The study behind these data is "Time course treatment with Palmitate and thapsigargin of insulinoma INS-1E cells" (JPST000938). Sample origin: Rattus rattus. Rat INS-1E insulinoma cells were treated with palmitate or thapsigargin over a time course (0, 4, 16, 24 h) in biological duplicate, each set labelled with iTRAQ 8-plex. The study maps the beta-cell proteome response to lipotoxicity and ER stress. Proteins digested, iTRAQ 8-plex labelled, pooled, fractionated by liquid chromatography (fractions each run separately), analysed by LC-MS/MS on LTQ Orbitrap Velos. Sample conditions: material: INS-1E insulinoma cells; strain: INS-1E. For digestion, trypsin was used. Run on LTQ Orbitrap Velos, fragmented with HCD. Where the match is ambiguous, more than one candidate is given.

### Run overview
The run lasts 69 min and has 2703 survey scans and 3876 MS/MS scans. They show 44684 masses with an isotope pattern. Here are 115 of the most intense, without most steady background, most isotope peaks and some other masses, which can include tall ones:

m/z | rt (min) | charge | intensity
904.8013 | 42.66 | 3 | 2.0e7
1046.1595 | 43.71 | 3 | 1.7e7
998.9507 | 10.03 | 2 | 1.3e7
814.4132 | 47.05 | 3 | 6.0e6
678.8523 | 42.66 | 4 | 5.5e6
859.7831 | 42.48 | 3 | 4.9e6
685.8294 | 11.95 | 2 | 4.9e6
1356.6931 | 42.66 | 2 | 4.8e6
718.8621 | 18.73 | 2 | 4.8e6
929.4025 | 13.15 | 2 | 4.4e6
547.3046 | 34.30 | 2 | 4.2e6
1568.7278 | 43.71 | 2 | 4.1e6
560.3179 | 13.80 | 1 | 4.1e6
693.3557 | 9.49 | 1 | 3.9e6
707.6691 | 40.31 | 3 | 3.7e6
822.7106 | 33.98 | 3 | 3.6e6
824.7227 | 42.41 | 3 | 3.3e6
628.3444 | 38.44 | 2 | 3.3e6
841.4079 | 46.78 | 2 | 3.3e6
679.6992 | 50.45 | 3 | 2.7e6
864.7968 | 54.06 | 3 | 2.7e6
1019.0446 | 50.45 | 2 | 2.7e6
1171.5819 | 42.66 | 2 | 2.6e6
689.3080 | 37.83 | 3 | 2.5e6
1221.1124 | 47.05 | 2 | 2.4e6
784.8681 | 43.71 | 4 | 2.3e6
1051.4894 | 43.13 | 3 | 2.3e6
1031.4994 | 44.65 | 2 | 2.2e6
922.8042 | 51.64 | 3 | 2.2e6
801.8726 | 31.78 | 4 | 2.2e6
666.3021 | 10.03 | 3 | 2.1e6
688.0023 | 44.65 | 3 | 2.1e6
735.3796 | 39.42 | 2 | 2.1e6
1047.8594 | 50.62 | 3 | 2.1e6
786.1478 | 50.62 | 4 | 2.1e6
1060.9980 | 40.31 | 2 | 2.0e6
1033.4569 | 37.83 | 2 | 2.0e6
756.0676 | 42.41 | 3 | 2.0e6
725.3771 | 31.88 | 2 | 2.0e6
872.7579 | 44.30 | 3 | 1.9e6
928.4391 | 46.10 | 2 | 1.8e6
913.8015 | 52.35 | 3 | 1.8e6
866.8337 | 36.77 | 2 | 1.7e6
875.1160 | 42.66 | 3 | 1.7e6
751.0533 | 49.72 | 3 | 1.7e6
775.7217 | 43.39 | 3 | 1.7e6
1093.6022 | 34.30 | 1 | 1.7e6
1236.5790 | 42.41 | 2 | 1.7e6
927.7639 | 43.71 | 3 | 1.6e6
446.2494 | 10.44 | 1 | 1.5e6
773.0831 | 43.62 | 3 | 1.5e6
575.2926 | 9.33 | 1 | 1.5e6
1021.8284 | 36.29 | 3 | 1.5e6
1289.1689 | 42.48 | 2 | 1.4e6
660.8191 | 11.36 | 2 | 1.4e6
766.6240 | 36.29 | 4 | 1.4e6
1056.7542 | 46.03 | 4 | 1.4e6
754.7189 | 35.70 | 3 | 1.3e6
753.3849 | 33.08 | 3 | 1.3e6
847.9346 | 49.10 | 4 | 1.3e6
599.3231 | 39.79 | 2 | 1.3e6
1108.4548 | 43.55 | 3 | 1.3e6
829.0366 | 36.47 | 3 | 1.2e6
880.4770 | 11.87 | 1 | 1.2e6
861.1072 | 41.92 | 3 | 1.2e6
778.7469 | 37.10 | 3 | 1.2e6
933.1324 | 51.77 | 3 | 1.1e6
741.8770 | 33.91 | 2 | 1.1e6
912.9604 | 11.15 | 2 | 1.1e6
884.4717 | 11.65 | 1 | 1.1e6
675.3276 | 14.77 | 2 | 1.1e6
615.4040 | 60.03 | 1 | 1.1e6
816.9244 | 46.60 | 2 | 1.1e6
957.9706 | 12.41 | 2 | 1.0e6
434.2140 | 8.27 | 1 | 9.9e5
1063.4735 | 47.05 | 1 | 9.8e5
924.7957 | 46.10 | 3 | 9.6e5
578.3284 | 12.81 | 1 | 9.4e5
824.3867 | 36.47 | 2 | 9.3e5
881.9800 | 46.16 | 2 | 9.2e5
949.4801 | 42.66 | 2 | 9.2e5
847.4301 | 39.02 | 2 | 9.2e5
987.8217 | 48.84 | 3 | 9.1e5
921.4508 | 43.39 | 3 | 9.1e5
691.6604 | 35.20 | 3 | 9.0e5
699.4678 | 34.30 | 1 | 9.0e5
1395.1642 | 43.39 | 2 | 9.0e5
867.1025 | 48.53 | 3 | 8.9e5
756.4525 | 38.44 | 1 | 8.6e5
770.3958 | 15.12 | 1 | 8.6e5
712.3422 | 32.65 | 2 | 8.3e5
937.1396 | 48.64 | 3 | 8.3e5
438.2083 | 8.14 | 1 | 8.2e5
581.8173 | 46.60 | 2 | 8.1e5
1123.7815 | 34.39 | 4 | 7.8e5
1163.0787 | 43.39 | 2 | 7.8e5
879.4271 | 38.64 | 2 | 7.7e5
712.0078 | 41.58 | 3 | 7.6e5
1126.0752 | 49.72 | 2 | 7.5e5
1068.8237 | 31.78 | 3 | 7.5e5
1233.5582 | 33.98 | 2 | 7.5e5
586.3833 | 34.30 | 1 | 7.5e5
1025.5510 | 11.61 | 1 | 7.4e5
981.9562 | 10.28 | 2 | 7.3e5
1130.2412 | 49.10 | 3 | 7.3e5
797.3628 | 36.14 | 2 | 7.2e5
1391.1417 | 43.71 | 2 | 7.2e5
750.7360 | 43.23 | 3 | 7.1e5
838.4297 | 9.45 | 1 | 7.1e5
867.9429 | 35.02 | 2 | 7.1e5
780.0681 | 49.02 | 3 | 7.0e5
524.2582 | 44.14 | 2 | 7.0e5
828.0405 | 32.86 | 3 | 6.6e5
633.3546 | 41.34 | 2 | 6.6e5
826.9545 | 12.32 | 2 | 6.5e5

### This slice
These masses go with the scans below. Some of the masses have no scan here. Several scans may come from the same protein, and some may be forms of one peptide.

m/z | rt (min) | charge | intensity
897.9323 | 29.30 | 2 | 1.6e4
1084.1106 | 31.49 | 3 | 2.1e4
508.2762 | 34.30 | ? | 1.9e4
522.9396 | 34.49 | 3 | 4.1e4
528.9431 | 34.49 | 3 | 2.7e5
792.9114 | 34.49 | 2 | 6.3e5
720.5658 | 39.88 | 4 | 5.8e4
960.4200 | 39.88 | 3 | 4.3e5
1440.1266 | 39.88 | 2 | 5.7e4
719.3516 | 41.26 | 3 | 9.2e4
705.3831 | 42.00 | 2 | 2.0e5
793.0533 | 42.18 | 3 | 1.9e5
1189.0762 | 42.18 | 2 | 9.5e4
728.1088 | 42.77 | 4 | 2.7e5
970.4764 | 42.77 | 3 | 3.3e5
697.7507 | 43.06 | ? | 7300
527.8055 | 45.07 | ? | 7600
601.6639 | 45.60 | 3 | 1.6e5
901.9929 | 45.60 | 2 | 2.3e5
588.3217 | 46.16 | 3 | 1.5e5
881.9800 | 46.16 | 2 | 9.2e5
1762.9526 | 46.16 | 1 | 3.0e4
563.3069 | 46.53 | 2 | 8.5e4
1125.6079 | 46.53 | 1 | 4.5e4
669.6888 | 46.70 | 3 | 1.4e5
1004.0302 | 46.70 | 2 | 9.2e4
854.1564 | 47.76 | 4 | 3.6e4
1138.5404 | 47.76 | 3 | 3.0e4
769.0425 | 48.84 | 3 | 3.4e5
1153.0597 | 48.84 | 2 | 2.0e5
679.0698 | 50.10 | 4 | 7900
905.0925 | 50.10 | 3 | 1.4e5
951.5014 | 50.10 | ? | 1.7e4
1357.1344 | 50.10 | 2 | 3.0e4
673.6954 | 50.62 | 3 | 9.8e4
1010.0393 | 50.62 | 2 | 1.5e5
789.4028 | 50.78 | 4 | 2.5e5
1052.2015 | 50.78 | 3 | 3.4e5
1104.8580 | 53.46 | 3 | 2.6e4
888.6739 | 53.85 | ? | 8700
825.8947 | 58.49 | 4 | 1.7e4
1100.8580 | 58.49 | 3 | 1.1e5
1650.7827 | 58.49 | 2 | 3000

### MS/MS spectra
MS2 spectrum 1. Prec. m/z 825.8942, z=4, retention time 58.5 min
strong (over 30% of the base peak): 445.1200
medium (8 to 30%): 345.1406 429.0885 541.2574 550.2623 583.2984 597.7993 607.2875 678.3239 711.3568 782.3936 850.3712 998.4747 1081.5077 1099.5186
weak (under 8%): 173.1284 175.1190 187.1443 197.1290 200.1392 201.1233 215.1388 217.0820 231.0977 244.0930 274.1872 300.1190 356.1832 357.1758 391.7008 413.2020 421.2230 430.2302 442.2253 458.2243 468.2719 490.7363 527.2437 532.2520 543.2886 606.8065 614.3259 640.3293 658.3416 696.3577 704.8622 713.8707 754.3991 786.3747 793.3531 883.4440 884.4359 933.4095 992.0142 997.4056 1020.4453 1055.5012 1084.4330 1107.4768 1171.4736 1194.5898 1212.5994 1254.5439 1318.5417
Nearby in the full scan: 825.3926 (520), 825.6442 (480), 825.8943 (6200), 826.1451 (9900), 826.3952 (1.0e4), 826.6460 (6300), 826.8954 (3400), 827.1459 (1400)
Ions assigned: 175.1190 [y1], 274.1872 [y2], 421.2230 [y3], 550.2623 [y4], 607.2875 [y5], 678.3239 [y6], 793.3531 [y7], 850.3712 [y8], 997.4056 [y9], 1084.4330 [y10], 1171.4736 [y11], 1318.5417 [y12], 468.2719 [b1], 583.2984 [b2], 711.3568 [b3], 782.3936 [b4], 883.4440 [b5], 998.4747 [b6], 1099.5186 [b7], 1212.5994 [b8], 532.2520 [y4-H2O], 543.2886 [y5-CH4SO], 614.3259 [y6-CH4SO], 786.3747 [y8-CH4SO], 933.4095 [y9-CH4SO], 1020.4453 [y10-CH4SO], 1107.4768 [y11-CH4SO], 1254.5439 [y12-CH4SO], 1081.5077 [b7-H2O], 1194.5898 [b8-H2O], 754.3991 [a4], 173.1284 [int TV-CO], 187.1443 [int TI-CO], 197.1290 [int TI-H2O], 201.1233 [int TV], 215.1388 [int TI], 217.0820 [int TD], 231.0977 [int TE], 244.0930 [int DQ], 345.1406 [int TEN], 357.1758 [int ENI], 458.2243 [int TENI], 884.4359 [b5 M+1]
What it could be:
* [iTRAQ8plex]-YDQATDTILTVTENIFSSM[Oxidation]GDAGEM[Oxidation]VR [near certain]

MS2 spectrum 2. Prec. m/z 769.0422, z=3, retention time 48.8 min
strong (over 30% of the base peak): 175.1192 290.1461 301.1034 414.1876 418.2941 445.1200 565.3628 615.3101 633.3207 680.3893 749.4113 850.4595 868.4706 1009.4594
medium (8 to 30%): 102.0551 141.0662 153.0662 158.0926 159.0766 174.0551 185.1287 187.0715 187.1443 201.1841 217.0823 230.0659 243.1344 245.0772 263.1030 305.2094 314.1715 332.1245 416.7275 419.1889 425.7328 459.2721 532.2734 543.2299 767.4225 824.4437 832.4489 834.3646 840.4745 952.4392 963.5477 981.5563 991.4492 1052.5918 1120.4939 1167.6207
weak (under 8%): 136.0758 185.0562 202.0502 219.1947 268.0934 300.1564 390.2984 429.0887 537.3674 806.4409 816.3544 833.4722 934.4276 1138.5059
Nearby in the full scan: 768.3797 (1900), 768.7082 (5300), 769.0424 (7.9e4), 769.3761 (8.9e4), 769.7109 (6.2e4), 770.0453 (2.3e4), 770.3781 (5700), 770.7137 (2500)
Ions assigned: 175.1192 [y1], 290.1461 [y2], 419.1889 [y3], 532.2734 [y4], 633.3207 [y5], 952.4392 [y7], 1009.4594 [y8], 1138.5059 [y9], 418.2941 [b1], 565.3628 [b2], 680.3893 [b3], 767.4225 [b4], 868.4706 [b5], 981.5563 [b6], 1052.5918 [b7], 1167.6207 [b8], 158.0926 [y1-NH3], 615.3101 [y5-H2O], 834.3646 [y6-NH3], 934.4276 [y7-H2O], 991.4492 [y8-H2O], 1120.4939 [y9-H2O], 749.4113 [b4-H2O], 850.4595 [b5-H2O], 963.5477 [b6-H2O], 390.2984 [a1], 537.3674 [a2], 840.4745 [a5], 141.0662 [int GT-H2O], 159.0766 [int GT], 185.1287 [int IA], 187.0715 [int AD], 217.0823 [int DE-CO], 243.1344 [int LE], 245.0772 [int DE], 263.1030 [int FD], 300.1564 [int IAD], 102.0551 [Imm-E], 305.2094 [intact tag]
What it could be:
* [iTRAQ8plex]-LFDSTIADEGTW[Dioxidation]TLEDR [very likely]

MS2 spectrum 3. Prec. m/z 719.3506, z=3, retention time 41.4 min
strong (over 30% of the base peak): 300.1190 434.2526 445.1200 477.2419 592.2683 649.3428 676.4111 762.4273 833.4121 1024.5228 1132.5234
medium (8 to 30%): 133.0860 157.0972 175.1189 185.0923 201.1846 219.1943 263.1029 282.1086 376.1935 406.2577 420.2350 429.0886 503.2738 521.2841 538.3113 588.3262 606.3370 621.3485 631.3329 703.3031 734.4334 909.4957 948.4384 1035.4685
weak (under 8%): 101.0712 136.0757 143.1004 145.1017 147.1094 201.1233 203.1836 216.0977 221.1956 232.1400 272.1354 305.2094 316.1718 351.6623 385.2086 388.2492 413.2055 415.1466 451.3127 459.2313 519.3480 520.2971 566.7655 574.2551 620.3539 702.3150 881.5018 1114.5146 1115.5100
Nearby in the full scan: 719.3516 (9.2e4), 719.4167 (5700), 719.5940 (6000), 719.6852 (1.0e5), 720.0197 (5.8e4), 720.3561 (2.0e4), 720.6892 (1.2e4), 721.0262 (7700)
Ions assigned: 175.1189 [y1], 376.1935 [y3], 477.2419 [y4], 592.2683 [y5], 833.4121 [y7], 948.4384 [y8], 1035.4685 [y9], 1132.5234 [y10], 566.7655 [y10²⁺], 434.2526 [b1], 521.2841 [b2], 649.3428 [b3], 762.4273 [b4], 909.4957 [b5], 1024.5228 [b6], 272.1354 [y2-NH3], 459.2313 [y4-H2O], 574.2551 [y5-H2O], 702.3150 [y6-H2O], 703.3031 [y6-NH3], 351.6623 [y6-H2O²⁺], 1114.5146 [y10-H2O], 503.2738 [b2-H2O], 631.3329 [b3-H2O], 406.2577 [a1], 621.3485 [a3], 734.4334 [a4], 881.5018 [a5], 157.0972 [int PS-CO], 185.0923 [int PS], 216.0977 [int SQ], 263.1029 [int FD], 282.1086 [int DPS-H2O], 300.1190 [int DPS], 413.2055 [int PSDL], 415.1466 [int DPSD], 101.0712 [Imm-Q], 305.2094 [intact tag], 1115.5100 [y10-H2O M+1]
What it could be:
* [iTRAQ8plex]-ESQLFDPSDLQDTSNR [near certain]

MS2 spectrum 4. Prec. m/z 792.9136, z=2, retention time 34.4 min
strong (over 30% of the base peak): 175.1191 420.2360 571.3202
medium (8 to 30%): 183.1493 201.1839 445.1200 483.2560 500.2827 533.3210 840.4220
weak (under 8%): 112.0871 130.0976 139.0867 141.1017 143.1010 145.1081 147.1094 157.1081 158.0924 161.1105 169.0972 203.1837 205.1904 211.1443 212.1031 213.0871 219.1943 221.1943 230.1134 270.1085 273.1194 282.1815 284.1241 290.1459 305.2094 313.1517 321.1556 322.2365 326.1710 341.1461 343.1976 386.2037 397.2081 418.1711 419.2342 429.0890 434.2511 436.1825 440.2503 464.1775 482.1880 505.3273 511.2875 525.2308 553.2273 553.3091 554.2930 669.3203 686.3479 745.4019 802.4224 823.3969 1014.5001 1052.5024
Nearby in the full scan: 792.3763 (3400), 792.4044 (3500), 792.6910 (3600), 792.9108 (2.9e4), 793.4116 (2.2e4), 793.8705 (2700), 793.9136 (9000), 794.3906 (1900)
Ions assigned: 175.1191 [y1], 290.1459 [y2], 500.2827 [y4], 571.3202 [y5], 686.3479 [y6], 840.4220 [y8], 1052.5024 [y10], 420.2360 [b1], 533.3210 [b2], 745.4019 [b4], 802.4224 [b5], 1014.5001 [b7], 157.1081 [y1-H2O], 158.0924 [y1-NH3], 273.1194 [y2-NH3], 386.2037 [y3-NH3], 483.2560 [y4-NH3], 553.3091 [y5-H2O], 554.2930 [y5-NH3], 669.3203 [y6-NH3], 823.3969 [y8-NH3], 505.3273 [a2], 141.1017 [int AP-CO], 169.0972 [int AP], 183.1493 [int LP-CO], 211.1443 [int LP], 213.0871 [int PD], 270.1085 [int PDG], 282.1815 [int API], 284.1241 [int PDA], 326.1710 [int LPD], 341.1461 [int GPDA], 397.2081 [int DAPI], 482.1880 [int PDGPD], 553.2273 [int PDGPDA], 112.0871 [Imm-R-NH3], 305.2094 [intact tag]
What it could be:
* [iTRAQ8plex]-DLPDGPDAPIDR [near certain]

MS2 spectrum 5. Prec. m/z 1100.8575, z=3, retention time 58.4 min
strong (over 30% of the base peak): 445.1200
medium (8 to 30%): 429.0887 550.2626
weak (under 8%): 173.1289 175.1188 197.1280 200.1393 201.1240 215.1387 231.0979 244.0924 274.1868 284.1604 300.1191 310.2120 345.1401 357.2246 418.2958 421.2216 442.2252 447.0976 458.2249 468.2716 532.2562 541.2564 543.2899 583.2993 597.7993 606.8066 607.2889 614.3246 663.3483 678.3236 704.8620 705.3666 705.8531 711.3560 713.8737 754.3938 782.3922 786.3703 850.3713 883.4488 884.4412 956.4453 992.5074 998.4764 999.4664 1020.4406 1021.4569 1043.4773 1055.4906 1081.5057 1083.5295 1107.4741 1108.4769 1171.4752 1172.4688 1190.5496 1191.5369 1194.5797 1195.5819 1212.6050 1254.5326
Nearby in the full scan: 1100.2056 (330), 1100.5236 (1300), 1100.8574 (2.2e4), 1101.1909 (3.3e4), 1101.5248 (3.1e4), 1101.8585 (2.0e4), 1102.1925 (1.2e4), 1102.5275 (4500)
The same neutral mass as scan 1, in a different charge state and at about the same time. Shared peaks include that scan's y1, y2, y3, y4, y5, y6, y8 and y11.
Ions assigned: 175.1188 [y1], 274.1868 [y2], 421.2216 [y3], 550.2626 [y4], 607.2889 [y5], 678.3236 [y6], 850.3713 [y8], 1171.4752 [y11], 468.2716 [b1], 583.2993 [b2], 711.3560 [b3], 782.3922 [b4], 883.4488 [b5], 998.4764 [b6], 1212.6050 [b8], 357.2246 [y3-CH4SO], 532.2562 [y4-H2O], 543.2899 [y5-CH4SO], 614.3246 [y6-CH4SO], 786.3703 [y8-CH4SO], 1020.4406 [y10-CH4SO], 1107.4741 [y11-CH4SO], 1254.5326 [y12-CH4SO], 1081.5057 [b7-H2O], 1194.5797 [b8-H2O], 1195.5819 [b8-NH3], 754.3938 [a4], 244.0924 [int GDA], 345.1401 [int TEN], 458.2249 [int TENI], 884.4412 [b5 M+1], 999.4664 [b6 M+1], 1021.4569 [y10-CH4SO M+1], 1108.4769 [y11-CH4SO M+1], 1172.4688 [y11 M+1]
What it could be:
* [iTRAQ8plex]-YDQATDTILTVTENIFSSM[Oxidation]GDAGEM[Oxidation]VR [near certain]

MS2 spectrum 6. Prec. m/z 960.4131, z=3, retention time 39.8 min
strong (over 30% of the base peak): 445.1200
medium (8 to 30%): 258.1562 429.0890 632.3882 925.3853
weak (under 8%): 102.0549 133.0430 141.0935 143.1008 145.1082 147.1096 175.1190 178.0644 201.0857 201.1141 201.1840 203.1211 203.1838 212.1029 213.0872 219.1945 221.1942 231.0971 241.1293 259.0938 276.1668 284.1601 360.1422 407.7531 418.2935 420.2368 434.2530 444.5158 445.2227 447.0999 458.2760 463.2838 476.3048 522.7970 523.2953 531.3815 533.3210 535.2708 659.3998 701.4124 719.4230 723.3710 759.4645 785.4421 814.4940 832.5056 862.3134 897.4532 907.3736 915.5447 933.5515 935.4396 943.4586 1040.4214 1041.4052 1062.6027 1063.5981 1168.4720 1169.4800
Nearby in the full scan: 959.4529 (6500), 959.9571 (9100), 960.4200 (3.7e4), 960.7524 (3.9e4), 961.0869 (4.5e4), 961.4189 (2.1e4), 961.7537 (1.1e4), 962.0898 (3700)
Ions assigned: 175.1190 [y1], 276.1668 [y2], 925.3853 [y7], 1040.4214 [y8], 1168.4720 [y10], 434.2530 [b1], 533.3210 [b2], 632.3882 [b3], 719.4230 [b4], 832.5056 [b5], 933.5515 [b6], 1062.6027 [b7], 258.1562 [y2-H2O], 907.3736 [y7-H2O], 701.4124 [b4-H2O], 814.4940 [b5-H2O], 915.5447 [b6-H2O], 360.1422 [int TEE], 102.0549 [Imm-E], 133.0430 [Imm-C(cam)], 1063.5981 [b7 M+1], 1169.4800 [y10 M+1]
What it could be:
* [iTRAQ8plex]-EVVSLTEEC[Carbamidomethyl]C[Carbamidomethyl]AEGADPNC[Carbamidomethyl]YDTR [very likely]

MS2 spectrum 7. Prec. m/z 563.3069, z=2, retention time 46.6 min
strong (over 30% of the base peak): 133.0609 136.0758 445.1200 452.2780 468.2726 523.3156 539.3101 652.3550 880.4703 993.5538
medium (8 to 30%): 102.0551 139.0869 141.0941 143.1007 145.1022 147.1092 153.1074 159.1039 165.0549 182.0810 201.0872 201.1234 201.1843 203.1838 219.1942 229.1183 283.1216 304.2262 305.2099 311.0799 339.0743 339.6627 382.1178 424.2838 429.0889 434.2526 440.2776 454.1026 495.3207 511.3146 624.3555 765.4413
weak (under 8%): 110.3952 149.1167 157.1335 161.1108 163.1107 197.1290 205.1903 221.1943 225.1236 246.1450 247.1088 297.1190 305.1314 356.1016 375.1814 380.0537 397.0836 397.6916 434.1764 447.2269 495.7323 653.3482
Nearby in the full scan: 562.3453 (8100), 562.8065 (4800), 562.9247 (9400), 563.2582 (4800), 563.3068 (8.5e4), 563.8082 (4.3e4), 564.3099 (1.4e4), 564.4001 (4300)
Ions assigned: 133.0609 [y1], 246.1450 [y2], 452.2780 [b1], 523.3156 [b2], 652.3550 [b3], 765.4413 [b4], 880.4703 [b5], 993.5538 [b6], 229.1183 [y2-NH3], 424.2838 [a1], 495.3207 [a2], 624.3555 [a3], 102.0551 [Imm-E], 305.2099 [intact tag], 653.3482 [b3 M+1]
What it could be:
* [iTRAQ8plex]-FAELDIN [near certain]

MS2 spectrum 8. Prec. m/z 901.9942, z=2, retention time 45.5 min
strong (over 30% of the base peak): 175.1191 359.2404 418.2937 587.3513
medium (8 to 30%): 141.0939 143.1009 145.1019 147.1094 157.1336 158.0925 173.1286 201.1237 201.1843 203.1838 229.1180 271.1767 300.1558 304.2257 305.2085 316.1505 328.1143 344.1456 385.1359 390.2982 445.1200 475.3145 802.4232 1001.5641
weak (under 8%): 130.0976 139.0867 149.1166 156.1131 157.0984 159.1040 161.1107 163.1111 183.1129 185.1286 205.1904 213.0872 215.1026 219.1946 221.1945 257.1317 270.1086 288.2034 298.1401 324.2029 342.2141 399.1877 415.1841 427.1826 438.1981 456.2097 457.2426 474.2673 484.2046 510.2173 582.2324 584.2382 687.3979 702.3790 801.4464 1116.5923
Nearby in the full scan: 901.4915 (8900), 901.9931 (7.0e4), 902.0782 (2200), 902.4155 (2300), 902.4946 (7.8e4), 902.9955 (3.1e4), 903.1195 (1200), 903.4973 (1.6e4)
Ions assigned: 175.1191 [y1], 288.2034 [y2], 359.2404 [y3], 474.2673 [y4], 587.3513 [y5], 702.3790 [y6], 801.4464 [y7], 1001.5641 [y9], 1116.5923 [y10], 418.2937 [b1], 475.3145 [b2], 687.3979 [b4], 802.4232 [b5], 158.0925 [y1-NH3], 271.1767 [y2-NH3], 342.2141 [y3-NH3], 457.2426 [y4-NH3], 390.2982 [a1], 157.1336 [int AI-CO], 173.1286 [int VT-CO], 183.1129 [int VT-H2O], 185.1286 [int AI], 201.1237 [int VT], 213.0872 [int PD], 215.1026 [int DV], 229.1180 [int DI], 270.1086 [int GPD], 298.1401 [int DVT-H2O], 300.1558 [int IDA], 316.1505 [int DVT], 328.1143 [int PDD], 344.1456 [int DID], 385.1359 [int GPDD], 415.1841 [int DIDA], 427.1826 [int PDDV], 305.2085 [intact tag]
What it could be:
* [iTRAQ8plex]-LGPDDVTVDIDAIR [near certain]

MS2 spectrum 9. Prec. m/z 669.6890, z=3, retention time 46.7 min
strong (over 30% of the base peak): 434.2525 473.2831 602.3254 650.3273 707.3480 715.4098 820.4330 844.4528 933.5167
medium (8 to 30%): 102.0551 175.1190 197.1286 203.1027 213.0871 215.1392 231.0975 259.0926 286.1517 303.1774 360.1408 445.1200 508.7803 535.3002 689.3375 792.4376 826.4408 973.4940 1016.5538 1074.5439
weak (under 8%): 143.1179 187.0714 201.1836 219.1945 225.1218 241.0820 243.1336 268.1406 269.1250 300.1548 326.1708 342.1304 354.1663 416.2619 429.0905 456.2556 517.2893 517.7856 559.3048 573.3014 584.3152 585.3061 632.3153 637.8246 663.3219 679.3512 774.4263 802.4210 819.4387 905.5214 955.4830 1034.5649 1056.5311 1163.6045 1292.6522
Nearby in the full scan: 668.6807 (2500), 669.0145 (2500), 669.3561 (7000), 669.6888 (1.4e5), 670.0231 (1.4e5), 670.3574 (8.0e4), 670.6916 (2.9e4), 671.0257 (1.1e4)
Ions assigned: 175.1190 [y1], 303.1774 [y2], 416.2619 [y3], 473.2831 [y4], 602.3254 [y5], 715.4098 [y6], 844.4528 [y7], 973.4940 [y8], 1074.5439 [y9], 434.2525 [b1], 535.3002 [b2], 650.3273 [b3], 707.3480 [b4], 820.4330 [b5], 933.5167 [b6], 1034.5649 [b7], 1163.6045 [b8], 1292.6522 [b9], 286.1517 [y2-NH3], 456.2556 [y4-NH3], 584.3152 [y5-H2O], 826.4408 [y7-H2O], 955.4830 [y8-H2O], 1056.5311 [y9-H2O], 517.2893 [b2-H2O], 632.3153 [b3-H2O], 689.3375 [b4-H2O], 802.4210 [b5-H2O], 1016.5538 [b7-H2O], 679.3512 [a4], 792.4376 [a5], 905.5214 [a6], 187.0714 [int EG], 197.1286 [int LT-H2O], 203.1027 [int TE-CO], 213.0871 [int TE-H2O], 215.1392 [int LT], 225.1218 [int EL-H2O], 231.0975 [int TE], 241.0820 [int EE-H2O], 243.1336 [int EL], 259.0926 [int EE], 300.1548 [int LEG], 342.1304 [int TEE-H2O], 360.1408 [int TEE], 102.0551 [Imm-E]
What it could be:
* [iTRAQ8plex]-ETN[Deamidated]GLLTEELEGLQR [near certain]

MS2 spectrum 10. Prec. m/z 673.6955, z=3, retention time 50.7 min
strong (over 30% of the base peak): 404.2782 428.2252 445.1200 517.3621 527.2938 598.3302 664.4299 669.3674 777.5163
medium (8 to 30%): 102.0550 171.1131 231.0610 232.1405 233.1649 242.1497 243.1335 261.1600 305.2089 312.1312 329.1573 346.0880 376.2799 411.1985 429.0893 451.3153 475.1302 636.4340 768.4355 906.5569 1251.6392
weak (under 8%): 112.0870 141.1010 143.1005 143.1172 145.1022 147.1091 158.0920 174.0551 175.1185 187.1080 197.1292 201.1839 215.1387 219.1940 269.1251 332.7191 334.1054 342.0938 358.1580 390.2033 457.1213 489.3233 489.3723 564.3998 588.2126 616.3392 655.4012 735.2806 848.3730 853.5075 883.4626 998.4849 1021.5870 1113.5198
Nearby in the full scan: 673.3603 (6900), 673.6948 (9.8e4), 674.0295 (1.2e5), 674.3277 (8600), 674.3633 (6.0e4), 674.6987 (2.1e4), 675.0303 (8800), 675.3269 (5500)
Ions assigned: 175.1185 [y1], 232.1405 [y2], 329.1573 [y3], 428.2252 [y4], 527.2938 [y5], 598.3302 [y6], 669.3674 [y7], 768.4355 [y8], 883.4626 [y9], 998.4849 [y10], 1113.5198 [y11], 404.2782 [b1], 517.3621 [b2], 664.4299 [b3], 777.5163 [b4], 906.5569 [b5], 1021.5870 [b6], 1251.6392 [b8], 158.0920 [y1-NH3], 312.1312 [y3-NH3], 411.1985 [y4-NH3], 489.3723 [a2], 636.4340 [a3], 143.1172 [int VA-CO], 171.1131 [int VA], 215.1387 [int LE-CO], 231.0610 [int DD], 233.1649 [int IF-CO], 242.1497 [int VAA], 243.1335 [int LE], 261.1600 [int IF], 346.0880 [int DDD], 358.1580 [int LED], 390.2033 [int FLE], 475.1302 [int EDDD], 102.0550 [Imm-E], 112.0870 [Imm-R-NH3], 305.2089 [intact tag]
What it could be:
* [iTRAQ8plex]-VIFLEDDDVAAVVD[Dehydrated]GR [very likely]

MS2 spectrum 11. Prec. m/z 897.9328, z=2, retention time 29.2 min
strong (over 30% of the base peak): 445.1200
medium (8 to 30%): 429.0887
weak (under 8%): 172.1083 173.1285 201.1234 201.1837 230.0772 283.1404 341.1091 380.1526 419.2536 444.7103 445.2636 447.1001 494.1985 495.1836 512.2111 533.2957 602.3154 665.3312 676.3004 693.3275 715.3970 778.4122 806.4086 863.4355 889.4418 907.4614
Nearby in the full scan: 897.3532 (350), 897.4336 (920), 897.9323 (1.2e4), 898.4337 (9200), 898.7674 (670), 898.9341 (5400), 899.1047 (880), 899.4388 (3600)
Ions assigned: 419.2536 [b1], 533.2957 [b2], 693.3275 [b3], 806.4086 [b4], 907.4614 [b5], 201.1234 [y2-H2O], 676.3004 [b3-NH3], 665.3312 [a3], 778.4122 [a4]
What it could be:
* [iTRAQ8plex]-NNC[Carbamidomethyl]ITPGQGGDASLS [very likely]

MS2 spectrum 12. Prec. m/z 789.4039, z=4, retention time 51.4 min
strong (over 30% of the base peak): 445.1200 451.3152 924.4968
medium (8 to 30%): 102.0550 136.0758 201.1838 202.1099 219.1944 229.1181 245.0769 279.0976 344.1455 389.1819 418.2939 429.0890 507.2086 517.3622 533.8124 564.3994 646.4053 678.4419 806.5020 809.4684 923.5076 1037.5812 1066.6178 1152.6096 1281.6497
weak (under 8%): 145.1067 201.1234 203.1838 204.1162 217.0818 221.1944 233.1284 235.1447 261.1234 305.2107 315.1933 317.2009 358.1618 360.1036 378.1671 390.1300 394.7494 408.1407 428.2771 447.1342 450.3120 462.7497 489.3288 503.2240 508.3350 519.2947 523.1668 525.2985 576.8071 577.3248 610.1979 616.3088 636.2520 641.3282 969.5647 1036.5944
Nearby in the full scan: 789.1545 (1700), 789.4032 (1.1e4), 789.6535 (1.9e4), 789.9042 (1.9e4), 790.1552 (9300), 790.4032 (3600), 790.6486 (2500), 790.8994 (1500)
Ions assigned: 451.3152 [y1], 564.3994 [y2], 678.4419 [y3], 806.5020 [y4], 969.5647 [y5], 1066.6178 [y6], 533.8124 [y6²⁺], 577.3248 [y7²⁺], 418.2939 [b1], 517.3622 [b2], 646.4053 [b3], 809.4684 [b4], 924.4968 [b5], 1037.5812 [b6], 1152.6096 [b7], 1281.6497 [b8], 525.2985 [y6-NH3²⁺], 201.1234 [int VE-CO], 217.0818 [int DE-CO], 229.1181 [int VE], 233.1284 [int PY-CO], 245.0769 [int DE], 261.1234 [int PY], 279.0976 [int YD], 344.1455 [int DID], 358.1618 [int IDE], 360.1036 [int DED], 378.1671 [int VYD], 389.1819 [int PYQ], 390.1300 [int EYD-H2O], 408.1407 [int EYD], 447.1342 [int DEDS], 503.2240 [int PYQN], 507.2086 [int VEYD], 523.1668 [int YDED], 616.3088 [int PYQNI], 102.0550 [Imm-E], 136.0758 [Imm-Y], 305.2107 [intact tag]
What it could be:
* [iTRAQ8plex]-LVEYDIDEVVYDEDSPYQNIK[iTRAQ8plex] [near certain]

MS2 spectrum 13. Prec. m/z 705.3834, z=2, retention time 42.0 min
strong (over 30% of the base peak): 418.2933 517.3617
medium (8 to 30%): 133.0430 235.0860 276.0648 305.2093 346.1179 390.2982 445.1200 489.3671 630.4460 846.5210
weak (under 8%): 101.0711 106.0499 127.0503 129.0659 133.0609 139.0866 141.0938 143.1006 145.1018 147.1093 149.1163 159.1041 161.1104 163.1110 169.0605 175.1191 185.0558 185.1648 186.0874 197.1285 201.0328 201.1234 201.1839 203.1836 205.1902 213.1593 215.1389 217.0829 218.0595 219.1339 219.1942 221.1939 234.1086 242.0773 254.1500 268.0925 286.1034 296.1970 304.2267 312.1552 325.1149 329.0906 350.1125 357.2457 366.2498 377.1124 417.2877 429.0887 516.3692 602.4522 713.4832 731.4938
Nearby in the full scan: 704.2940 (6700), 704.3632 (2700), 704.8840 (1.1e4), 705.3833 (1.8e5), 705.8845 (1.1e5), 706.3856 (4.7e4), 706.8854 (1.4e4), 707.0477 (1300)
Ions assigned: 106.0499 [y1], 219.1339 [y2], 418.2933 [b1], 517.3617 [b2], 630.4460 [b3], 731.4938 [b4], 846.5210 [b5], 201.1234 [y2-H2O], 713.4832 [b4-H2O], 390.2982 [a1], 489.3671 [a2], 602.4522 [a3], 185.1648 [int VI-CO], 186.0874 [int GQ], 197.1285 [int IT-H2O], 213.1593 [int VI], 215.1389 [int IT], 217.0829 [int TD], 218.0595 [int C[Carbamidomethyl]G], 276.0648 [int DC[Carbamidomethyl]], 346.1179 [int C[Carbamidomethyl]GQ], 377.1124 [int TDC[Carbamidomethyl]], 101.0711 [Imm-Q], 133.0430 [Imm-C(cam)], 305.2093 [intact tag]
What it could be:
* [iTRAQ8plex]-IVITDC[Carbamidomethyl]GQLS [near certain]

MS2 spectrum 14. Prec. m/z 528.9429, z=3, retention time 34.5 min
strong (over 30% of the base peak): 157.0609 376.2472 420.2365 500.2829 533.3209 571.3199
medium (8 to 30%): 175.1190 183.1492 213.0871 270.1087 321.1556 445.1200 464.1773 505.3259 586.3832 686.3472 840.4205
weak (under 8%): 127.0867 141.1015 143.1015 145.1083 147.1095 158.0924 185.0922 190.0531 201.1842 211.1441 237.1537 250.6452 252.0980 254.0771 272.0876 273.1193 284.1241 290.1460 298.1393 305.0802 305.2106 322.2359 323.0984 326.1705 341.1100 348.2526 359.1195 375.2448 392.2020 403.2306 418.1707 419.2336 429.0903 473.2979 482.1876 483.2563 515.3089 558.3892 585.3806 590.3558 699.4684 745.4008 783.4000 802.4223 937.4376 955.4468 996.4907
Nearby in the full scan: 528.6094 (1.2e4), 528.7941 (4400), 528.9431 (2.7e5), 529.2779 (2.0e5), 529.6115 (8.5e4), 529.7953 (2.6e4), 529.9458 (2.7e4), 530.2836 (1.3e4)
The same neutral mass as scan 4, at another charge and at about the same time. Recurring here: scan 4's b4, b5, y1, y2, y4, y5, y6 and y8.
Ions assigned: 175.1190 [y1], 290.1460 [y2], 403.2306 [y3], 500.2829 [y4], 250.6452 [y4²⁺], 571.3199 [y5], 686.3472 [y6], 783.4000 [y7], 392.2020 [y7²⁺], 840.4205 [y8], 955.4468 [y9], 420.2365 [b1], 533.3209 [b2], 745.4008 [b4], 802.4223 [b5], 158.0924 [y1-NH3], 273.1193 [y2-NH3], 483.2563 [y4-NH3], 937.4376 [y9-H2O], 515.3089 [b2-H2O], 996.4907 [b7-H2O], 505.3259 [a2], 183.1492 [int LP-CO], 185.0922 [int PD-CO], 211.1441 [int LP], 213.0871 [int PD], 270.1087 [int PDG], 284.1241 [int PDA], 326.1705 [int LPD], 482.1876 [int PDGPD], 305.2106 [intact tag]
What it could be:
* [iTRAQ8plex]-DLPDGPDAPIDR [near certain]

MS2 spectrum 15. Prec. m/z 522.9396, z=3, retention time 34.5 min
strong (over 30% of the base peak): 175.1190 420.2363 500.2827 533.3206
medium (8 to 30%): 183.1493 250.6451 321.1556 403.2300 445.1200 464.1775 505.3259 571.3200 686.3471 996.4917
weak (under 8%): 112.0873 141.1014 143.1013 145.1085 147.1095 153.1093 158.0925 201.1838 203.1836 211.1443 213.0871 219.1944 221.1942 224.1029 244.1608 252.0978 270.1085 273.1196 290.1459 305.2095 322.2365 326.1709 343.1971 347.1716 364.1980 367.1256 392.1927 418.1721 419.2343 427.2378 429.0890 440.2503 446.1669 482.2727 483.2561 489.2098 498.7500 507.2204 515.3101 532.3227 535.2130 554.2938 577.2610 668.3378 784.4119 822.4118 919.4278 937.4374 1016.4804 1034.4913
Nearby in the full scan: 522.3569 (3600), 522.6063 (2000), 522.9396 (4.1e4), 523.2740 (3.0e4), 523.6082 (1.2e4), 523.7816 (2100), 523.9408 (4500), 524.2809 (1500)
Relative to scan 14, the neutral mass is about 18.01 Da lighter. Shared peaks include scan 14's b2, y1, y2, y3, y4, y4²⁺, y5 and y6. Shifted by that mass: scan 14's b5 to 784.4119, y9 to 937.4374.
Ions assigned: 175.1190 [y1], 290.1459 [y2], 403.2300 [y3], 500.2827 [y4], 250.6451 [y4²⁺], 571.3200 [y5], 686.3471 [y6], 937.4374 [y9], 1034.4913 [y10], 420.2363 [b1], 533.3206 [b2], 784.4119 [b5], 996.4917 [b7], 158.0925 [y1-NH3], 273.1196 [y2-NH3], 482.2727 [y4-H2O], 483.2561 [y4-NH3], 554.2938 [y5-NH3], 668.3378 [y6-H2O], 822.4118 [y8-H2O], 919.4278 [y9-H2O], 1016.4804 [y10-H2O], 515.3101 [b2-H2O], 505.3259 [a2], 183.1493 [int LP-CO], 211.1443 [int LP], 213.0871 [int PD], 252.0978 [int PD[Dehydrated]G], 270.1085 [int GPD], 326.1709 [int PID], 367.1256 [int D[Dehydrated]GPD], 464.1775 [int PD[Dehydrated]GPD], 535.2130 [int PD[Dehydrated]GPDA], 112.0873 [Imm-R-NH3], 305.2095 [intact tag]
What it could be:
* [iTRAQ8plex]-DLPD[Dehydrated]GPDAPIDR [very likely]

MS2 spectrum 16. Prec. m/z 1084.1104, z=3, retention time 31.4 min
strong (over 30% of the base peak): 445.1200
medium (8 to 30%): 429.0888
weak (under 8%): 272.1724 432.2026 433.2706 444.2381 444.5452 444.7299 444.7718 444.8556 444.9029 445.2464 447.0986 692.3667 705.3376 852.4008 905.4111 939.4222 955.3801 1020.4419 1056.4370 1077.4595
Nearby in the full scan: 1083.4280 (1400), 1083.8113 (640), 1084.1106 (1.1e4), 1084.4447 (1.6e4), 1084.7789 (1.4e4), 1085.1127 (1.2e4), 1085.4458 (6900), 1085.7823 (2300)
Ions assigned: 272.1724 [y2], 432.2026 [y3], 705.3376 [y6], 905.4111 [y8], 1020.4419 [y9], 1077.4595 [y10], 433.2706 [b1], 692.3667 [b3], 852.4008 [b4], 939.4222 [b5]
What it could be:
* [iTRAQ8plex]-QC[Carbamidomethyl]VC[Carbamidomethyl]SPGGSEDSEAM[Oxidation]EEGDAESSVC[Carbamidomethyl]PR [very likely]

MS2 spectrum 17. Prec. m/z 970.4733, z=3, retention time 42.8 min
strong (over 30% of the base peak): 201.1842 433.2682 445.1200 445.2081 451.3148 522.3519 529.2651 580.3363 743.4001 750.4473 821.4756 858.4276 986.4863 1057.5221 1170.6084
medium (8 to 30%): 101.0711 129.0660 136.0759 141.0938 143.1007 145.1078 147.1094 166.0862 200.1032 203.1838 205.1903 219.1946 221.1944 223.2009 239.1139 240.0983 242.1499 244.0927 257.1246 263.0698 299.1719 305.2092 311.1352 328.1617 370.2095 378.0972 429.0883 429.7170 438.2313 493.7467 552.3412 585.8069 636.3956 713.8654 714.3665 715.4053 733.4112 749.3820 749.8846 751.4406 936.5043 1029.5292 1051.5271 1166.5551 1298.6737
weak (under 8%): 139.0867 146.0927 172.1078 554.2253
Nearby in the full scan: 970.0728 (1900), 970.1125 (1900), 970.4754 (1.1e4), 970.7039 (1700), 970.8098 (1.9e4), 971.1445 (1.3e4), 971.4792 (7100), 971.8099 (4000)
Ions assigned: 451.3148 [y1], 522.3519 [y2], 636.3956 [y3], 750.4473 [y4], 821.4756 [y5], 936.5043 [y6], 1051.5271 [y7], 1166.5551 [y8], 433.2682 [b1], 580.3363 [b2], 743.4001 [b3], 858.4276 [b4], 986.4863 [b5], 1057.5221 [b6], 1170.6084 [b7], 1298.6737 [b8], 733.4112 [y4-NH3], 552.3412 [a2], 715.4053 [a3], 1029.5292 [a6], 172.1078 [int QA-CO], 200.1032 [int QA], 242.1499 [int LQ], 244.0927 [int DQ], 257.1246 [int QQ], 263.0698 [int M[Oxidation]D], 299.1719 [int QAV], 311.1352 [int FY], 328.1617 [int QQA], 370.2095 [int LQQ], 378.0972 [int M[Oxidation]DD], 554.2253 [int FYDQ], 101.0711 [Imm-Q], 136.0759 [Imm-Y], 305.2092 [intact tag], 751.4406 [y4 M+1]
What it could be:
* [iTRAQ8plex]-QFYDQALQQAVM[Oxidation]DDDANNAK[iTRAQ8plex] [near certain]

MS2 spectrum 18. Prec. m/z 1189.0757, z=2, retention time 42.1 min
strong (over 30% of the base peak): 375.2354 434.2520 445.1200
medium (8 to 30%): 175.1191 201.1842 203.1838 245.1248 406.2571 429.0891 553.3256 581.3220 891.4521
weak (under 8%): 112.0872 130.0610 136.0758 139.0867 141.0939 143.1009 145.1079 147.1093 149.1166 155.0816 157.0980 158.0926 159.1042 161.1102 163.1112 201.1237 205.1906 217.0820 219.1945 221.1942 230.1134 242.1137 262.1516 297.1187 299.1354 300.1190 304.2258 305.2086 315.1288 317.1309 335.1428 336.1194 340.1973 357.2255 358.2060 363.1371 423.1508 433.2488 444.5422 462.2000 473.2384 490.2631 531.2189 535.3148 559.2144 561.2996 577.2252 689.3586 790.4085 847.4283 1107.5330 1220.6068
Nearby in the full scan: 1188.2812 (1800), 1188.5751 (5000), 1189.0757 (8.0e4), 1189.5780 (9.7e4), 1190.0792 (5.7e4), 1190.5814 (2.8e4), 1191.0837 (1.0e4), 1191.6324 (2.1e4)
Ions assigned: 175.1191 [y1], 262.1516 [y2], 375.2354 [y3], 490.2631 [y4], 561.2996 [y5], 689.3586 [y6], 790.4085 [y7], 891.4521 [y8], 1107.5330 [y10], 1220.6068 [y11], 434.2520 [b1], 581.3220 [b2], 158.0926 [y1-NH3], 245.1248 [y2-NH3], 357.2255 [y3-H2O], 358.2060 [y3-NH3], 473.2384 [y4-NH3], 406.2571 [a1], 553.3256 [a2], 155.0816 [int PG], 201.1237 [int LS], 217.0820 [int TD], 230.1134 [int TQ], 242.1137 [int PGS], 299.1354 [int PGSG], 315.1288 [int QAD], 336.1194 [int GYD], 423.1508 [int SGYD], 462.2000 [int PGSGY], 577.2252 [int PGSGYD], 112.0872 [Imm-R-NH3], 136.0758 [Imm-Y], 305.2086 [intact tag]
What it could be:
* [iTRAQ8plex]-EFPGSGYDLTDTTQADLSR [near certain]

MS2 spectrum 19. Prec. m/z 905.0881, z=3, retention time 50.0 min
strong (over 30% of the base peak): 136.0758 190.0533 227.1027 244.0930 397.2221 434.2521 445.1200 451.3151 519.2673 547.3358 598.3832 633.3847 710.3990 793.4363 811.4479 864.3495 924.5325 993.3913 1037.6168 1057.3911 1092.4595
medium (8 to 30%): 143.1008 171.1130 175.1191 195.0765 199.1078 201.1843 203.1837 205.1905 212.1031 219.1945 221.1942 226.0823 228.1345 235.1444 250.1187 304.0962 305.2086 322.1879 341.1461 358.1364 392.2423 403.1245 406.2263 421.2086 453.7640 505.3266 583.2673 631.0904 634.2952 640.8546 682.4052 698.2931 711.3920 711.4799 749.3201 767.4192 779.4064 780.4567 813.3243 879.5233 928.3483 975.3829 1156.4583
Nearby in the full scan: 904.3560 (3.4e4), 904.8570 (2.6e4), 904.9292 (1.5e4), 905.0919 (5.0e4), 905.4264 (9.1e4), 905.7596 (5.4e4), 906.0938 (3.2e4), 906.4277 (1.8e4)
Ions assigned: 175.1191 [y1], 322.1879 [y2], 583.2673 [y4], 698.2931 [y5], 813.3243 [y6], 928.3483 [y7], 1057.3911 [y8], 1156.4583 [y9], 434.2521 [b1], 547.3358 [b2], 710.3990 [b3], 811.4479 [b4], 924.5325 [b5], 1037.6168 [b6], 519.2673 [y4-CH4SO], 634.2952 [y5-CH4SO], 749.3201 [y6-CH4SO], 864.3495 [y7-CH4SO], 993.3913 [y8-CH4SO], 1092.4595 [y9-CH4SO], 793.4363 [b4-H2O], 682.4052 [a3], 226.0823 [int NE-H2O], 228.1345 [int LN], 244.0930 [int NE], 358.1364 [int NEN], 136.0758 [Imm-Y], 305.2086 [intact tag], 711.3920 [b3 M+1]
What it could be:
* [iTRAQ8plex]-ELYTLLNENYVEDDDNM[Oxidation]FR [near certain]

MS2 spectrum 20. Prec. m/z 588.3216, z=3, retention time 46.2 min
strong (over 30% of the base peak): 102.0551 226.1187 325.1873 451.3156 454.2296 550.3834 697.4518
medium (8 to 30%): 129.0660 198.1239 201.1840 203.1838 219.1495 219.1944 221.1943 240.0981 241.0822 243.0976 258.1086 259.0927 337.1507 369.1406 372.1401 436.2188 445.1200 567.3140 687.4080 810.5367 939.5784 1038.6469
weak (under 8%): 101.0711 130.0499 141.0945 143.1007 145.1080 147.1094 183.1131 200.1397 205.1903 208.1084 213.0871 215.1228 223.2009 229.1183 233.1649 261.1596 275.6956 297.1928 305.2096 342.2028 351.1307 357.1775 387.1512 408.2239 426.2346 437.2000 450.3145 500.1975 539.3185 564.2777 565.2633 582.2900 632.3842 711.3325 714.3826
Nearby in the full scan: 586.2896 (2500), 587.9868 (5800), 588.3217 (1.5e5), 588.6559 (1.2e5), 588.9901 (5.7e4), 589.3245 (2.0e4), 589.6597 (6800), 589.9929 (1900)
Ions assigned: 451.3156 [y1], 550.3834 [y2], 275.6956 [y2²⁺], 697.4518 [y3], 810.5367 [y4], 939.5784 [y5], 1038.6469 [y6], 632.3842 [y8²⁺], 243.0976 [b2], 372.1401 [b3], 500.1975 [b4], 687.4080 [y9-H2O²⁺], 325.1873 [int PQV], 342.2028 [int VEL], 357.1775 [int QVE], 369.1406 [int EEQ-H2O], 387.1512 [int EEQ], 454.2296 [int PQVE], 567.3140 [int PQVEL], 714.3826 [int PQVELF], 101.0711 [Imm-Q], 102.0551 [Imm-E], 305.2096 [intact tag]
What it could be:
* [Acetyl]-AEEQPQVELFVK[iTRAQ8plex] [near certain]

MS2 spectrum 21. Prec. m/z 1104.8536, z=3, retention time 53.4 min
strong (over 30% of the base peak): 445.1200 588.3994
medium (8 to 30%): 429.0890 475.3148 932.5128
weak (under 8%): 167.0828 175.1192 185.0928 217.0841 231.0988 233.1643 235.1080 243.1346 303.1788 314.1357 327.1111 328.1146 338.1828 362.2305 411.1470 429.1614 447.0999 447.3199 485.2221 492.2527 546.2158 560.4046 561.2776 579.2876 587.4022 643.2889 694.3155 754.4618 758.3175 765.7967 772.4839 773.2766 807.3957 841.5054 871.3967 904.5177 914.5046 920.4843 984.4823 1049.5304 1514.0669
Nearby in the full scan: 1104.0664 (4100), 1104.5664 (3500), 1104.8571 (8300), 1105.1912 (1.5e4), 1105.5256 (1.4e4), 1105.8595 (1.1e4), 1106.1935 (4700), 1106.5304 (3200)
Ions assigned: 175.1192 [y1], 338.1828 [y2], 485.2221 [y3], 643.2889 [y5], 758.3175 [y6], 871.3967 [y7], 984.4823 [y8], 362.2305 [b1], 475.3148 [b2], 588.3994 [b3], 772.4839 [b5], 932.5128 [b6], 492.2527 [y4-CH4SO], 579.2876 [y5-CH4SO], 694.3155 [y6-CH4SO], 807.3957 [y7-CH4SO], 920.4843 [y8-CH4SO], 1049.5304 [y9-CH4SO], 754.4618 [b5-H2O], 914.5046 [b6-H2O], 447.3199 [a2], 560.4046 [a3], 904.5177 [a6], 314.1357 [int PSE], 429.1614 [int PSED]
What it could be:
* [iTRAQ8plex]-GLLPSC[Carbamidomethyl]PSEDFSFIEDTEILDSAM[Oxidation]YR [very likely]

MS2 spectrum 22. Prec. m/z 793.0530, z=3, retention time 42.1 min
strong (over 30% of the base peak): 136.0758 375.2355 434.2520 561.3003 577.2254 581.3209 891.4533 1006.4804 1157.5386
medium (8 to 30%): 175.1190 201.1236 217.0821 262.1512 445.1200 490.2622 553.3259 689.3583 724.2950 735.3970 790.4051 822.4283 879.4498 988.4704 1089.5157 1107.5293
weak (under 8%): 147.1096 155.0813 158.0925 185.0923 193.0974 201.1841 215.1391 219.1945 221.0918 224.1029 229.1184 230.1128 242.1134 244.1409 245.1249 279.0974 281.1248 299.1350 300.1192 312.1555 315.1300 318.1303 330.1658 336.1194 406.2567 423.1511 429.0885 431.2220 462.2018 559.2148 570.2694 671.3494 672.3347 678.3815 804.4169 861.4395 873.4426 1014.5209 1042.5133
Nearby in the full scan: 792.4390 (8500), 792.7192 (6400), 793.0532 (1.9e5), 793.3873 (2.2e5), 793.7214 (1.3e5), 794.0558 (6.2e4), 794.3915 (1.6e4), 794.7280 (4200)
Same neutral mass as scan 18, at another charge and at about the same time. Shared peaks include scan 18's y2, y3, y4, y5, y6, y7, y8 and y10.
Ions assigned: 175.1190 [y1], 262.1512 [y2], 375.2355 [y3], 490.2622 [y4], 561.3003 [y5], 689.3583 [y6], 790.4051 [y7], 891.4533 [y8], 1006.4804 [y9], 1107.5293 [y10], 434.2520 [b1], 581.3209 [b2], 678.3815 [b3], 735.3970 [b4], 822.4283 [b5], 879.4498 [b6], 1042.5133 [b7], 1157.5386 [b8], 158.0925 [y1-NH3], 244.1409 [y2-H2O], 245.1249 [y2-NH3], 671.3494 [y6-H2O], 672.3347 [y6-NH3], 873.4426 [y8-H2O], 988.4704 [y9-H2O], 1089.5157 [y10-H2O], 804.4169 [b5-H2O], 861.4395 [b6-H2O], 406.2567 [a1], 553.3259 [a2], 1014.5209 [a7], 155.0813 [int PG], 193.0974 [int GY-CO], 201.1236 [int LS], 215.1391 [int LT], 217.0821 [int TD], 221.0918 [int GY], 224.1029 [int PGS-H2O], 229.1184 [int DL], 230.1128 [int TQ], 242.1134 [int PGS], 279.0974 [int YD], 299.1350 [int PGSG], 300.1192 [int TDT-H2O], 312.1555 [int DLT-H2O], 315.1300 [int QAD], 318.1303 [int TDT], 330.1658 [int DLT], 336.1194 [int GYD], 423.1511 [int SGYD], 462.2018 [int PGSGY], 577.2254 [int PGSGYD], 136.0758 [Imm-Y]
What it could be:
* [iTRAQ8plex]-EFPGSGYDLTDTTQADLSR [near certain]

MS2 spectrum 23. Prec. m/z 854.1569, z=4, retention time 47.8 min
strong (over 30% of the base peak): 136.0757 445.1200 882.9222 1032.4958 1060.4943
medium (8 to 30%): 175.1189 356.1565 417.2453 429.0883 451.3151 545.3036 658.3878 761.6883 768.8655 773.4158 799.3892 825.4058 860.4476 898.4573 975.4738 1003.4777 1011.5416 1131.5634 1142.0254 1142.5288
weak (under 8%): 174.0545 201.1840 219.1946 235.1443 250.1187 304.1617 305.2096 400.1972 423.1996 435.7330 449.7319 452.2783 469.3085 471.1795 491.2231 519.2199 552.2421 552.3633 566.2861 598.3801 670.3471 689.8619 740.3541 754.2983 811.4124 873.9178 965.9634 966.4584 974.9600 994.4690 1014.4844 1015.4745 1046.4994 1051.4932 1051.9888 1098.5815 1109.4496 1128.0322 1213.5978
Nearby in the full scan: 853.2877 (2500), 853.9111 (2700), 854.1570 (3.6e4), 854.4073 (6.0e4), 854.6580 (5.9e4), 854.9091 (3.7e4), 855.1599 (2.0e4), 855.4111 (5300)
Ions assigned: 175.1189 [y1], 304.1617 [y2], 417.2453 [y3], 545.3036 [y4], 658.3878 [y5], 773.4158 [y6], 860.4476 [y7], 975.4738 [y8], 1032.4958 [y9], 1131.5634 [y10], 566.2861 [y10²⁺], 452.2783 [b1], 670.3471 [b2], 799.3892 [b3], 898.4573 [b4], 1011.5416 [b5], 1098.5815 [b6], 1213.5978 [b7], 740.3541 [b9²⁺], 768.8655 [b10²⁺], 825.4058 [b11²⁺], 882.9222 [b12²⁺], 974.9600 [b14²⁺], 1003.4777 [b15²⁺], 1060.4943 [b16²⁺], 1142.0254 [b17²⁺], 1014.4844 [y9-H2O], 1015.4745 [y9-NH3], 873.9178 [b12-H2O²⁺], 965.9634 [b14-H2O²⁺], 994.4690 [b15-H2O²⁺], 1051.4932 [b16-H2O²⁺], 1051.9888 [b16-NH3²⁺], 356.1565 [int PSGN], 423.1996 [int HGID], 519.2199 [int PSGNY], 136.0757 [Imm-Y], 305.2096 [intact tag], 966.4584 [b14-H2O²⁺ M+1], 1142.5288 [b17²⁺ M+1]
What it could be:
* [iTRAQ8plex]-FW[Dioxidation]EVISDEHGIDPSGNYVGDSDLQLER [very likely]

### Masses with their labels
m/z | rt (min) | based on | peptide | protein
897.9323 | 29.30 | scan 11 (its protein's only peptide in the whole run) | [iTRAQ8plex]-NNC[Carbamidomethyl]ITPGQGGDASLS | Ano10 (rests on one peptide)
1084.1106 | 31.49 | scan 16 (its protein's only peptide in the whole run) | [iTRAQ8plex]-QC[Carbamidomethyl]VC[Carbamidomethyl]SPGGSEDSEAM[Oxidation]EEGDAESSVC[Carbamidomethyl]PR | Fbxo38 (rests on one peptide)
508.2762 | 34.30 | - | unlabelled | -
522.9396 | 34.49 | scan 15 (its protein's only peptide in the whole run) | [iTRAQ8plex]-DLPD[Dehydrated]GPDAPIDR | Snap29 (rests on one peptide)
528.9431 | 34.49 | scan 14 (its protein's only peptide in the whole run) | [iTRAQ8plex]-DLPDGPDAPIDR | Snap29 (rests on one peptide)
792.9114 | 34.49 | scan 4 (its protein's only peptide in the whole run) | [iTRAQ8plex]-DLPDGPDAPIDR | Snap29 (rests on one peptide)
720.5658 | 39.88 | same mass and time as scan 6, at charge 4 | [iTRAQ8plex]-EVVSLTEEC[Carbamidomethyl]C[Carbamidomethyl]AEGADPNC[Carbamidomethyl]YDTR | Gc
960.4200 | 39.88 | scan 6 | [iTRAQ8plex]-EVVSLTEEC[Carbamidomethyl]C[Carbamidomethyl]AEGADPNC[Carbamidomethyl]YDTR | Gc
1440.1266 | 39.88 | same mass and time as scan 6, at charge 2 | [iTRAQ8plex]-EVVSLTEEC[Carbamidomethyl]C[Carbamidomethyl]AEGADPNC[Carbamidomethyl]YDTR | Gc
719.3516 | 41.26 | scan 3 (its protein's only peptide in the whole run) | [iTRAQ8plex]-ESQLFDPSDLQDTSNR | Limch1 (rests on one peptide)
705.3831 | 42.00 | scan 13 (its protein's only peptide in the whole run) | [iTRAQ8plex]-IVITDC[Carbamidomethyl]GQLS | Ppif (rests on one peptide)
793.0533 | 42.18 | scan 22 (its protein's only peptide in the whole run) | [iTRAQ8plex]-EFPGSGYDLTDTTQADLSR | Lrch2 (rests on one peptide)
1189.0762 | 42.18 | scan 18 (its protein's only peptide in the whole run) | [iTRAQ8plex]-EFPGSGYDLTDTTQADLSR | Lrch2 (rests on one peptide)
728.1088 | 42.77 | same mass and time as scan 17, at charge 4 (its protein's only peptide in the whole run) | [iTRAQ8plex]-QFYDQALQQAVM[Oxidation]DDDANNAK[iTRAQ8plex] | Cd81 (rests on one peptide)
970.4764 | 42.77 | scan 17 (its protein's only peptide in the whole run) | [iTRAQ8plex]-QFYDQALQQAVM[Oxidation]DDDANNAK[iTRAQ8plex] | Cd81 (rests on one peptide)
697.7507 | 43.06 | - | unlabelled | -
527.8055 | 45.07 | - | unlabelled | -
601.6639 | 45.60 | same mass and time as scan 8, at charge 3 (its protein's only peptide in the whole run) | [iTRAQ8plex]-LGPDDVTVDIDAIR | Ube3a (rests on one peptide)
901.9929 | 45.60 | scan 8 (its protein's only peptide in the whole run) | [iTRAQ8plex]-LGPDDVTVDIDAIR | Ube3a (rests on one peptide)
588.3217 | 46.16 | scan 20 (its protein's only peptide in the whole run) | [Acetyl]-AEEQPQVELFVK[iTRAQ8plex] | Clic1 (rests on one peptide)
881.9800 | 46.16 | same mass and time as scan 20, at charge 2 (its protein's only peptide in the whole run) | [Acetyl]-AEEQPQVELFVK[iTRAQ8plex] | Clic1 (rests on one peptide)
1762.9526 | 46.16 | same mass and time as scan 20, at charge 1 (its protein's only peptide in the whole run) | [Acetyl]-AEEQPQVELFVK[iTRAQ8plex] | Clic1 (rests on one peptide)
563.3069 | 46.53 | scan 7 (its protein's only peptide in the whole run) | [iTRAQ8plex]-FAELDIN | Ctps2 (rests on one peptide)
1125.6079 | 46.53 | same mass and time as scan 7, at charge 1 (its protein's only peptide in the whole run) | [iTRAQ8plex]-FAELDIN | Ctps2 (rests on one peptide)
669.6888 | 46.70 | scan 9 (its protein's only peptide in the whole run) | [iTRAQ8plex]-ETN[Deamidated]GLLTEELEGLQR | Mad1l1 (rests on one peptide)
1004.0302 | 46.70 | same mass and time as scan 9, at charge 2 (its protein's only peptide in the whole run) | [iTRAQ8plex]-ETN[Deamidated]GLLTEELEGLQR | Mad1l1 (rests on one peptide)
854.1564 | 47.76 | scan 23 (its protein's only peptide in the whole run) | [iTRAQ8plex]-FW[Dioxidation]EVISDEHGIDPSGNYVGDSDLQLER | Tubb3 (rests on one peptide)
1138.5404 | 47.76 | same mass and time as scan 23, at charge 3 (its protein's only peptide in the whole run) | [iTRAQ8plex]-FW[Dioxidation]EVISDEHGIDPSGNYVGDSDLQLER | Tubb3 (rests on one peptide)
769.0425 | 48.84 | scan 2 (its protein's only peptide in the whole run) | [iTRAQ8plex]-LFDSTIADEGTW[Dioxidation]TLEDR | Nudcd2 (rests on one peptide)
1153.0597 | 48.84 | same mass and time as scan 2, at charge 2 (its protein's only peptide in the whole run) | [iTRAQ8plex]-LFDSTIADEGTW[Dioxidation]TLEDR | Nudcd2 (rests on one peptide)
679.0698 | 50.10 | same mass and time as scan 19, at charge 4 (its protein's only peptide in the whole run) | [iTRAQ8plex]-ELYTLLNENYVEDDDNM[Oxidation]FR | Nmt1 (rests on one peptide)
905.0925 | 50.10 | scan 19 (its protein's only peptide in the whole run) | [iTRAQ8plex]-ELYTLLNENYVEDDDNM[Oxidation]FR | Nmt1 (rests on one peptide)
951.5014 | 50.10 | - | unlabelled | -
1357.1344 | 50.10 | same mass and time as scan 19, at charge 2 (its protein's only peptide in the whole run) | [iTRAQ8plex]-ELYTLLNENYVEDDDNM[Oxidation]FR | Nmt1 (rests on one peptide)
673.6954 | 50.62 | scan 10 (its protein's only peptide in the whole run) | [iTRAQ8plex]-VIFLEDDDVAAVVD[Dehydrated]GR | Gfpt1 (rests on one peptide)
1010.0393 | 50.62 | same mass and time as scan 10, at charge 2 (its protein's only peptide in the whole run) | [iTRAQ8plex]-VIFLEDDDVAAVVD[Dehydrated]GR | Gfpt1 (rests on one peptide)
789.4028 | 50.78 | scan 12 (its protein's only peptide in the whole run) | [iTRAQ8plex]-LVEYDIDEVVYDEDSPYQNIK[iTRAQ8plex] | Sms (rests on one peptide)
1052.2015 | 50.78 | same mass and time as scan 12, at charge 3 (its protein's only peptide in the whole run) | [iTRAQ8plex]-LVEYDIDEVVYDEDSPYQNIK[iTRAQ8plex] | Sms (rests on one peptide)
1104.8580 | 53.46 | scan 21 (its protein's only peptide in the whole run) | [iTRAQ8plex]-GLLPSC[Carbamidomethyl]PSEDFSFIEDTEILDSAM[Oxidation]YR | Tnks1bp1 (rests on one peptide)
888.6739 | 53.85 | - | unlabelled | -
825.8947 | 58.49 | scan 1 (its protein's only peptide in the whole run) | [iTRAQ8plex]-YDQATDTILTVTENIFSSM[Oxidation]GDAGEM[Oxidation]VR | Tln1 (rests on one peptide)
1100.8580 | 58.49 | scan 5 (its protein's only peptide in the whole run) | [iTRAQ8plex]-YDQATDTILTVTENIFSSM[Oxidation]GDAGEM[Oxidation]VR | Tln1 (rests on one peptide)
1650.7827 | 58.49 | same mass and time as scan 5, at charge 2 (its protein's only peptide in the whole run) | [iTRAQ8plex]-YDQATDTILTVTENIFSSM[Oxidation]GDAGEM[Oxidation]VR | Tln1 (rests on one peptide)